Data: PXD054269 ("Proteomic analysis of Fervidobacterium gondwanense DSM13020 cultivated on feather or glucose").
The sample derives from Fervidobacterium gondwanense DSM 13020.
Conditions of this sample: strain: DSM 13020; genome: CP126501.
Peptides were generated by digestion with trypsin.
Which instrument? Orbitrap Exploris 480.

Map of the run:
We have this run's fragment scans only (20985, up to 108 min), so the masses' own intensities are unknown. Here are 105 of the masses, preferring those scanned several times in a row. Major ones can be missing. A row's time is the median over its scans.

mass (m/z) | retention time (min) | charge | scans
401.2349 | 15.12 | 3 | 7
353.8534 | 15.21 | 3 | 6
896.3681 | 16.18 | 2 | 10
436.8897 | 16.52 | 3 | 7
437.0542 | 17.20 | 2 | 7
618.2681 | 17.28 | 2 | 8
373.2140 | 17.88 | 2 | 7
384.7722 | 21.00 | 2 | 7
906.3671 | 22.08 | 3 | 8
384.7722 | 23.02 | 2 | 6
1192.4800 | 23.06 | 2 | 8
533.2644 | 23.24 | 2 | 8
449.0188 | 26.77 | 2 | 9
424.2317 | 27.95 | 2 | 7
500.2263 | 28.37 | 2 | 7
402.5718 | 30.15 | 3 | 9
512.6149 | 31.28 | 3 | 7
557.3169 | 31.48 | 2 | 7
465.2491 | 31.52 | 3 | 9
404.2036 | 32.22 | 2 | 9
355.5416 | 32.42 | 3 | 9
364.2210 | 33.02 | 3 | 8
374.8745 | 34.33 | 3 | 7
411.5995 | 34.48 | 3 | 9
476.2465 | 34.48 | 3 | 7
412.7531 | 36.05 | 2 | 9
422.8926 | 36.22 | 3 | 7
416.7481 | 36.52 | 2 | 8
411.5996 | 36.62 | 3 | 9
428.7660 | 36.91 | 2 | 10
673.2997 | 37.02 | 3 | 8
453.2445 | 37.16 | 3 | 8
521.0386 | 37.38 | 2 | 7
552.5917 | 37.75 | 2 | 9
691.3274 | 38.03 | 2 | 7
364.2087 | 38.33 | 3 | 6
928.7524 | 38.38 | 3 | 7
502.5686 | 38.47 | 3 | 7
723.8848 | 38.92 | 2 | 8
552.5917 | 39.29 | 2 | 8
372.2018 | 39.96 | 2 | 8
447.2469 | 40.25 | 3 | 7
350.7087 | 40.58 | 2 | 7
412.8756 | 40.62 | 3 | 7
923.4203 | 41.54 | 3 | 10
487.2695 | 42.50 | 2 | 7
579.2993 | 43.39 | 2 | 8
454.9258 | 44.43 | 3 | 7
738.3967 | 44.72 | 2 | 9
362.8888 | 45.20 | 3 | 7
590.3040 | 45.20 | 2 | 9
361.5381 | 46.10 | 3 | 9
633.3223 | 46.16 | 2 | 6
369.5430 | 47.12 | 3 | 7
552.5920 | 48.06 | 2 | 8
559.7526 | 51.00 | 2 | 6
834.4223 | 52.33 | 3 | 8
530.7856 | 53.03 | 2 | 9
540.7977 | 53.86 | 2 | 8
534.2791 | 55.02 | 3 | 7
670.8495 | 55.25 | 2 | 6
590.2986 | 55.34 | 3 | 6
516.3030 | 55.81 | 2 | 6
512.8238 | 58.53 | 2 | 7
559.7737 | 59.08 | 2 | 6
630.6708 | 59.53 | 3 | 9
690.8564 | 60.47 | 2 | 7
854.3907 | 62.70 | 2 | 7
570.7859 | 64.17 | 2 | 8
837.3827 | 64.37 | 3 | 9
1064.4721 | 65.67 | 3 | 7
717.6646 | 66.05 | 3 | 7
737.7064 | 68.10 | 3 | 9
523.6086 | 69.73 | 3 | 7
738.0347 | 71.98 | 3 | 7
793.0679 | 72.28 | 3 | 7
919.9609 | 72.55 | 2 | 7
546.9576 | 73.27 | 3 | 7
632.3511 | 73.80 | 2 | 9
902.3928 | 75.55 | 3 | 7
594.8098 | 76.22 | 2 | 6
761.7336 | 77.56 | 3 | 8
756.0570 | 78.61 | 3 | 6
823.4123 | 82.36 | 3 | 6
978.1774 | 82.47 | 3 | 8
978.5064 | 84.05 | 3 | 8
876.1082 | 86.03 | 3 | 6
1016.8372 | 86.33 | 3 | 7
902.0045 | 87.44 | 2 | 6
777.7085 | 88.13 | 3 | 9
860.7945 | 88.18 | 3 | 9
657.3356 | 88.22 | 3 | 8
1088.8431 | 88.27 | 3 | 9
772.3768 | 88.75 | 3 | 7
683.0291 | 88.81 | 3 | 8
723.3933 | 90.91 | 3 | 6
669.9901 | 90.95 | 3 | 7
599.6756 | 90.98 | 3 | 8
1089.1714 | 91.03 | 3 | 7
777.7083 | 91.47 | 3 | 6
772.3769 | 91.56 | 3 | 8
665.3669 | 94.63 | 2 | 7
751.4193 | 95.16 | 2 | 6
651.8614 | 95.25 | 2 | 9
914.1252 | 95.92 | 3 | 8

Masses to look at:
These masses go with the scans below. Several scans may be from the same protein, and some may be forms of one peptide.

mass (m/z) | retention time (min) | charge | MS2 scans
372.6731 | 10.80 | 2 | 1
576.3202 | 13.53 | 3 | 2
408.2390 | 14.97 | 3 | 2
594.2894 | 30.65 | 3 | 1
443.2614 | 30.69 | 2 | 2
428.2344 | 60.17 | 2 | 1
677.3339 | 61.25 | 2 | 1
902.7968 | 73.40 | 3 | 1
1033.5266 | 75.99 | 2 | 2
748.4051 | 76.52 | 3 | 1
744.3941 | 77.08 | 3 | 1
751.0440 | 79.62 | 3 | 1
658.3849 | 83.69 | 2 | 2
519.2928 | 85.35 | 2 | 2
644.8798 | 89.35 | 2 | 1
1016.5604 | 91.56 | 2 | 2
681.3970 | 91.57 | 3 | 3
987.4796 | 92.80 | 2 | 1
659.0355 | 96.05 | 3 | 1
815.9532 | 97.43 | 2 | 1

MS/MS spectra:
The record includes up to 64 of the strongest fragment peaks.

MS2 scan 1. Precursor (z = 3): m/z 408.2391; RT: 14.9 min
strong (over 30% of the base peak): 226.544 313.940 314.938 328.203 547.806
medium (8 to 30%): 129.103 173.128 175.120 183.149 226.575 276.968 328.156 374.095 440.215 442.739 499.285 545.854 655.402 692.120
Sequence: KPLNDPNLRR [high]
Source protein: Peptide/nickel transport system substrate-binding protein (SAMN02745226_00400, A0A1M7S0J8)
Fragment assignments: 175.120 = y1 | 655.402 = y5 | 328.203 = y5^2 | 442.739 = y7^2 | 499.285 = y8^2 | 547.806 = y9^2 | 440.215 = int PLND

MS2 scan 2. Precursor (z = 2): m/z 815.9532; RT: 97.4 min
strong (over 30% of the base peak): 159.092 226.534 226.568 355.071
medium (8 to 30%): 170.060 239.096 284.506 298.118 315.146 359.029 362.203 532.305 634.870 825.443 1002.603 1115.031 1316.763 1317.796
Sequence: WQTGGVLMLIGITNK [fairly high]
Source protein: Peptide/nickel transport system substrate-binding protein (SAMN02745226_00400, A0A1M7S0J8)
Fragment assignments: 362.203 = y3 | 532.305 = y5 | 1002.603 = y9 | 1316.763 = y13 | 315.146 = b2 | 298.118 = b2-NH3 | 159.092 = Imm-W

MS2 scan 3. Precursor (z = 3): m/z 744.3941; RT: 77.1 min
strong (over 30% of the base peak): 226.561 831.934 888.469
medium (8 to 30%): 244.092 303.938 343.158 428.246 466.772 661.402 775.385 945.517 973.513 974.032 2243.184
Sequence: VGEGIILGTDATGDRDIPYLR [fairly high]
Source protein: Predicted amino acid racemase (SAMN02745226_00680, A0A1M7SB12)
Fragment assignments: 661.402 = y5 | 466.772 = y7^2 | 775.385 = y14^2 | 831.934 = y15^2 | 888.469 = y16^2 | 973.513 = y18^2 | 343.158 = b4 | 244.092 = int GEG

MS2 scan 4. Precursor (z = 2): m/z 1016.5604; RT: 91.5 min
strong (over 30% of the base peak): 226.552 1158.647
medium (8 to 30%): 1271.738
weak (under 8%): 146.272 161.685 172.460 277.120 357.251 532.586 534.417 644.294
Sequence: TVFEGQVLPSNSVGFLPIK [low]
Source protein: Peptide/nickel transport system substrate-binding protein (SAMN02745226_00400, A0A1M7S0J8), if the peptide is right
Fragment assignments: 357.251 = y3 | 1158.647 = y11 | 1271.738 = y12 | 644.294 = b6-H2O

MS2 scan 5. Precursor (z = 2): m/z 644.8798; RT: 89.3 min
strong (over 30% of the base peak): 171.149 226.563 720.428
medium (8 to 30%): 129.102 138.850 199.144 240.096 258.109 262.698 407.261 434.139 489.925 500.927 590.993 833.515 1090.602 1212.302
Sequence: VVEQIAEIFLK [fairly high]
Source protein: Peptide/nickel transport system substrate-binding protein (SAMN02745226_00400, A0A1M7S0J8)
Fragment assignments: 407.261 = y3 | 720.428 = y6 | 833.515 = y7 | 1090.602 = y9 | 199.144 = b2 | 129.102 = y1-H2O | 171.149 = a2 | 240.096 = int EQ-H2O | 258.109 = int EQ

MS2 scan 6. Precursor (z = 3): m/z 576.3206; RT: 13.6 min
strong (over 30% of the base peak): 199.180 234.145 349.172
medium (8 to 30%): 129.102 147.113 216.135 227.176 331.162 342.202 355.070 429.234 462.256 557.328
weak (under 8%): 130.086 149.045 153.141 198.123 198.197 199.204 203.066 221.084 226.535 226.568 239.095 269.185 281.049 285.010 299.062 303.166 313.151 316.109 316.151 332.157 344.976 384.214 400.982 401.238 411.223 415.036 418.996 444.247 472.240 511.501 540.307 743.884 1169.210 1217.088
Sequence: unassigned

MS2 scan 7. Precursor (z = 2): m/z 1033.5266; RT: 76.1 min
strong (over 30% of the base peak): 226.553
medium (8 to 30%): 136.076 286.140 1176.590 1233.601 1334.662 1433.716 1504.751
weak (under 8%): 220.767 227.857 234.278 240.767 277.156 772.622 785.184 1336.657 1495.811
Sequence: EGVYLAVTGPTYETPAEIR [fairly high]
Source protein: Purine nucleoside phosphorylase (SAMN02745226_00681, A0A1M7SAX8)
Fragment assignments: 1176.590 = y10 | 1233.601 = y11 | 1334.662 = y12 | 1433.716 = y13 | 1504.751 = y14 | 286.140 = b3 | 277.156 = int YL | 136.076 = Imm-Y

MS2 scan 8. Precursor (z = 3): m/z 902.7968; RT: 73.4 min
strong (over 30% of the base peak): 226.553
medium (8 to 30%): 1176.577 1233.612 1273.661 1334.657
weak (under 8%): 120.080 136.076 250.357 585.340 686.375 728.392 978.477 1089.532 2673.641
Compared with scan 7, the neutral mass is about 640.33 Da heavier. Shared peaks include scan 7's y10, y11 and y12.
Sequence: NAEGLREGVYLAVTGPTYETPAEIR [fairly high]
Source protein: Purine nucleoside phosphorylase (SAMN02745226_00681, A0A1M7SAX8)
Fragment assignments: 585.340 = y5 | 686.375 = y6 | 978.477 = y8 | 1176.577 = y10 | 1233.612 = y11 | 1334.657 = y12 | 1089.532 = b10 | 1273.661 = b12 | 728.392 = b14-H2O^2 | 136.076 = Imm-Y

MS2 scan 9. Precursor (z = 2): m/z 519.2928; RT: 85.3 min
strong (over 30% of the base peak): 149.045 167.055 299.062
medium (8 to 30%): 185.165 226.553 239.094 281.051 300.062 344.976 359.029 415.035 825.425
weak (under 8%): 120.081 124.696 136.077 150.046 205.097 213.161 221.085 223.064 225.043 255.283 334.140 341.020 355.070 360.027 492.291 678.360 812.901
Sequence: LVFGELFGR [fairly high]
Source protein: Purine nucleoside phosphorylase (SAMN02745226_00681, A0A1M7SAX8)
Fragment assignments: 492.291 = y4 | 678.360 = y6 | 825.425 = y7 | 213.161 = b2 | 185.165 = a2 | 120.081 = Imm-F

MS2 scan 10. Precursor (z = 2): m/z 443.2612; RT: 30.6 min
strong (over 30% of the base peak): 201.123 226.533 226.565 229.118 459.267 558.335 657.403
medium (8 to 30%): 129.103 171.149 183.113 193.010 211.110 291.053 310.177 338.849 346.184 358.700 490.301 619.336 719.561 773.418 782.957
Sequence: EVVVLNGR [high]
Source protein: Purine nucleoside phosphorylase (SAMN02745226_00681, A0A1M7SAX8)
Fragment assignments: 346.184 = y3 | 459.267 = y4 | 558.335 = y5 | 657.403 = y6 | 229.118 = b2 | 211.110 = b2-H2O | 310.177 = b3-H2O | 201.123 = a2

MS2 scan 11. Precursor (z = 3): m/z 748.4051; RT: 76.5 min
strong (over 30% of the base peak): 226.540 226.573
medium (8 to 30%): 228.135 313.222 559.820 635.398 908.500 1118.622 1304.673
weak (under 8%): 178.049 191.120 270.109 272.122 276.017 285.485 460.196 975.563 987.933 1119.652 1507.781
Sequence: IGGIGVDVVEGEPITGDHPLLR [low]
Source protein: Lactate dehydrogenase (SAMN02745226_00091, A0A1M7RSL6), if the peptide is right
Fragment assignments: 635.398 = y5 | 908.500 = y8 | 1118.622 = y10 | 559.820 = y10^2 | 1304.673 = y12 | 228.135 = b3 | 272.122 = int GVD

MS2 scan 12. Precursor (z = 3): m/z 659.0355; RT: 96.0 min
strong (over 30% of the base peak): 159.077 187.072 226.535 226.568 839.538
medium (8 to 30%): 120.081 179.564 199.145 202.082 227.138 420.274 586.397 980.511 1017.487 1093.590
Sequence: GELDISNFFLPGVPTLKK [low]
Source protein: Peptide/nickel transport system substrate-binding protein (SAMN02745226_00400, A0A1M7S0J8), if the peptide is right
Fragment assignments: 586.397 = y5 | 839.538 = y8 | 420.274 = y8^2 | 187.072 = b2 | 159.077 = a2 | 202.082 = int SN | 120.081 = Imm-F

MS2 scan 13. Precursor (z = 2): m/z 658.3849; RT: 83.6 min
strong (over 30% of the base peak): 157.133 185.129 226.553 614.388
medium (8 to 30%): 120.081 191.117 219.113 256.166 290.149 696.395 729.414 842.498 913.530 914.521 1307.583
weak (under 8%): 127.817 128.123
Sequence: ALAFAIDPSVIAK [high]
Source protein: Peptide/nickel transport system substrate-binding protein (SAMN02745226_00400, A0A1M7S0J8)
Fragment assignments: 614.388 = y6 | 729.414 = y7 | 842.498 = y8 | 913.530 = y9 | 185.129 = b2 | 256.166 = b3 | 157.133 = a2 | 191.117 = int AF-CO | 219.113 = int AF | 290.149 = int AFA | 120.081 = Imm-F

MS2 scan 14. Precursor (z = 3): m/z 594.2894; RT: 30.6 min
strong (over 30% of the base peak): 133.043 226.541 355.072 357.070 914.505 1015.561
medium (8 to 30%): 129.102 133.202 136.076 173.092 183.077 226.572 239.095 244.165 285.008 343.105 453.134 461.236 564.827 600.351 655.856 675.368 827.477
Sequence: EAC[Carbamidomethyl]EYITSNINNKPK [fairly high]
Source protein: Purine nucleoside phosphorylase (SAMN02745226_00681, A0A1M7SAX8)
Fragment assignments: 244.165 = y2 | 600.351 = y5 | 827.477 = y7 | 914.505 = y8 | 1015.561 = y9 | 564.827 = y10^2 | 129.102 = y1-H2O | 183.077 = b2-H2O | 343.105 = b3-H2O | 173.092 = a2 | 133.043 = Imm-C(cam) | 136.076 = Imm-Y

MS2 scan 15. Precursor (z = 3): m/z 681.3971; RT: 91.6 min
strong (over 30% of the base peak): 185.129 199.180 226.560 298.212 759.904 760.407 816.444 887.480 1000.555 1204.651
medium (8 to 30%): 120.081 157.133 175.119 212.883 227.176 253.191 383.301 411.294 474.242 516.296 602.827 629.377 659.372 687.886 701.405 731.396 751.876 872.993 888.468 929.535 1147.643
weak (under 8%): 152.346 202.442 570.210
Sequence: IALILGSGLGFLADKVNNAR [high]
Source protein: Purine nucleoside phosphorylase (SAMN02745226_00681, A0A1M7SAX8)
Fragment assignments: 175.119 = y1 | 474.242 = y4 | 701.405 = y6 | 816.444 = y7 | 887.480 = y8 | 1000.555 = y9 | 1147.643 = y10 | 1204.651 = y11 | 602.827 = y11^2 | 659.372 = y12^2 | 687.886 = y13^2 | 731.396 = y14^2 | 759.904 = y15^2 | 872.993 = y17^2 | 929.535 = y18^2 | 185.129 = b2 | 298.212 = b3 | 411.294 = b4 | 157.133 = a2 | 383.301 = a4 | 199.180 = int LI-CO | 227.176 = int LI | 120.081 = Imm-F | 760.407 = y15^2 13C

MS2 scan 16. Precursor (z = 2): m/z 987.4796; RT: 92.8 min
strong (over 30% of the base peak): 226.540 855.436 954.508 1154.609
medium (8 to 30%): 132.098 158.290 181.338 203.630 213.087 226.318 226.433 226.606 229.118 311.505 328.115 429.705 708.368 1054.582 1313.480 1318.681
Sequence: IDTPDDYTVVFTFSTPR [fairly high]
Source protein: Peptide/nickel transport system substrate-binding protein (SAMN02745226_00400, A0A1M7S0J8)
Fragment assignments: 708.368 = y6 | 855.436 = y7 | 954.508 = y8 | 1154.609 = y10 | 229.118 = b2 | 328.115 = int PDD

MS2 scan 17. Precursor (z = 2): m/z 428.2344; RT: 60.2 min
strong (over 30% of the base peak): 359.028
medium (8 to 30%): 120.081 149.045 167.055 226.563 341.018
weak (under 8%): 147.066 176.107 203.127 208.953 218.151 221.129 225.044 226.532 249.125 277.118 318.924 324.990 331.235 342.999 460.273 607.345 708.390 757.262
Sequence: FTFELAK [fairly high]
Source protein: Peptide/nickel transport system substrate-binding protein (SAMN02745226_00400, A0A1M7S0J8)
Fragment assignments: 218.151 = y2 | 331.235 = y3 | 460.273 = y4 | 607.345 = y5 | 708.390 = y6 | 249.125 = b2 | 221.129 = a2 | 120.081 = Imm-F

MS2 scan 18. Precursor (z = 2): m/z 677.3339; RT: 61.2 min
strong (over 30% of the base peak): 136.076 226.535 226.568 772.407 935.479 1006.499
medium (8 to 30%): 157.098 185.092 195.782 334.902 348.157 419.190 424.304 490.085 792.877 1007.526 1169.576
Sequence: SPYAYPVTWGGR [fairly high]
Source protein: Peptide/nickel transport system substrate-binding protein (SAMN02745226_00400, A0A1M7S0J8)
Fragment assignments: 772.407 = y7 | 935.479 = y8 | 1006.499 = y9 | 1169.576 = y10 | 185.092 = b2 | 348.157 = b3 | 419.190 = b4 | 157.098 = a2 | 136.076 = Imm-Y

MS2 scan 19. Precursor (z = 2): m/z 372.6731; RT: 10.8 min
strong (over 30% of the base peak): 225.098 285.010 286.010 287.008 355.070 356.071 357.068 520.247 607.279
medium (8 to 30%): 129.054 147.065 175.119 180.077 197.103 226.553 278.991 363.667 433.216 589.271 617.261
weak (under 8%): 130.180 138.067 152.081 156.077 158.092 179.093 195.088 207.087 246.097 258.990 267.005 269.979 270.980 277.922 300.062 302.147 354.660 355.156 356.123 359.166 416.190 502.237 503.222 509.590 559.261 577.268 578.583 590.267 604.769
Sequence: HSSGGGSR [high]
Fragment assignments: 175.119 = y1 | 433.216 = y5 | 520.247 = y6 | 607.279 = y7 | 225.098 = b2 | 158.092 = y1-NH3 | 302.147 = y3-NH3 | 359.166 = y4-NH3 | 416.190 = y5-NH3 | 502.237 = y6-H2O | 503.222 = y6-NH3 | 589.271 = y7-H2O | 207.087 = b2-H2O | 197.103 = a2 | 363.667 = precursor-H2O^2

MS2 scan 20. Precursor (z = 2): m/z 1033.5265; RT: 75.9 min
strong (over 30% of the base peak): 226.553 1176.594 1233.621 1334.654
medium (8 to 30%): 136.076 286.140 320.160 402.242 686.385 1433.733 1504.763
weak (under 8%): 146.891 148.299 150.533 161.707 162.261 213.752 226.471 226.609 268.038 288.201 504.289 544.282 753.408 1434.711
The same precursor as scan 7 and at about the same time. Recurring here: that scan's b3, y10, y11, y12, y13 and y14.
Sequence: EGVYLAVTGPTYETPAEIR [fairly high]
Source protein: Purine nucleoside phosphorylase (SAMN02745226_00681, A0A1M7SAX8)
Fragment assignments: 288.201 = y2 | 686.385 = y6 | 1176.594 = y10 | 1233.621 = y11 | 1334.654 = y12 | 1433.733 = y13 | 1504.763 = y14 | 286.140 = b3 | 544.282 = b5-H2O | 320.160 = int GVY | 136.076 = Imm-Y

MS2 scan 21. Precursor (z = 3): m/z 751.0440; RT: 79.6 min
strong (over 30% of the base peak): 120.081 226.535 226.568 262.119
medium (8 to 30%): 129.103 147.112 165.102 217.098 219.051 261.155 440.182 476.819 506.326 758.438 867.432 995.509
Sequence: FNASVLGNHEFNYGLDVLNK [very low]
Fragment assignments: 147.112 = y1 | 261.155 = y2 | 758.438 = y7 | 995.509 = y18^2 | 262.119 = b2 | 129.103 = y1-H2O | 120.081 = Imm-F

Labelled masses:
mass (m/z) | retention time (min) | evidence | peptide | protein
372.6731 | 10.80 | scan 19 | HSSGGGSR | -
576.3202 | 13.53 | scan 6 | unassigned | -
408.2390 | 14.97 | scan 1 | KPLNDPNLRR | Peptide/nickel transport system substrate-binding protein (A0A1M7S0J8)
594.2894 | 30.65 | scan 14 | EAC[Carbamidomethyl]EYITSNINNKPK | Purine nucleoside phosphorylase (A0A1M7SAX8)
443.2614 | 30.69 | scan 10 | EVVVLNGR | Purine nucleoside phosphorylase (A0A1M7SAX8)
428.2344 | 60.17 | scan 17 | FTFELAK | Peptide/nickel transport system substrate-binding protein (A0A1M7S0J8)
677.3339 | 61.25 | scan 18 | SPYAYPVTWGGR | Peptide/nickel transport system substrate-binding protein (A0A1M7S0J8)
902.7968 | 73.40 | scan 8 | NAEGLREGVYLAVTGPTYETPAEIR | Purine nucleoside phosphorylase (A0A1M7SAX8)
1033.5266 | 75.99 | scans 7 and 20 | EGVYLAVTGPTYETPAEIR | Purine nucleoside phosphorylase (A0A1M7SAX8)
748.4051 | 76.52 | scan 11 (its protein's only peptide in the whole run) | IGGIGVDVVEGEPITGDHPLLR (uncertain) | Lactate dehydrogenase (A0A1M7RSL6), if the peptide is right (rests on one peptide)
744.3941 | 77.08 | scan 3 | VGEGIILGTDATGDRDIPYLR | Predicted amino acid racemase (A0A1M7SB12)
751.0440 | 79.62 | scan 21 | FNASVLGNHEFNYGLDVLNK (only a guess) | -
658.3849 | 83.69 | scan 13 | ALAFAIDPSVIAK | Peptide/nickel transport system substrate-binding protein (A0A1M7S0J8)
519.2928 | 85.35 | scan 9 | LVFGELFGR | Purine nucleoside phosphorylase (A0A1M7SAX8)
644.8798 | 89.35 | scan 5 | VVEQIAEIFLK | Peptide/nickel transport system substrate-binding protein (A0A1M7S0J8)
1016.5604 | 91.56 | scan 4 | TVFEGQVLPSNSVGFLPIK (uncertain) | Peptide/nickel transport system substrate-binding protein (A0A1M7S0J8), if the peptide is right
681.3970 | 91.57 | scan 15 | IALILGSGLGFLADKVNNAR | Purine nucleoside phosphorylase (A0A1M7SAX8)
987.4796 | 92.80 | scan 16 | IDTPDDYTVVFTFSTPR | Peptide/nickel transport system substrate-binding protein (A0A1M7S0J8)
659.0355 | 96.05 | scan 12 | GELDISNFFLPGVPTLKK (uncertain) | Peptide/nickel transport system substrate-binding protein (A0A1M7S0J8), if the peptide is right
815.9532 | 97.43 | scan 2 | WQTGGVLMLIGITNK | Peptide/nickel transport system substrate-binding protein (A0A1M7S0J8)

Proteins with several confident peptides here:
- Scans 1, 2, 5, 13, 16, 17 and 18: 7 peptides of Peptide/nickel transport system substrate-binding protein (SAMN02745226_00400, A0A1M7S0J8). These scans cover residues 112-118, 135-151, 289-311, 494-504 and 533-559 of its 559 residues. Scans 4 and 12 may belong here too.
- Scans 7, 8, 9, 10, 14, 15 and 20: 6 peptides of Purine nucleoside phosphorylase (SAMN02745226_00681, A0A1M7SAX8). These scans cover residues 7-41, 63-79 and 168-192 of its 265 residues.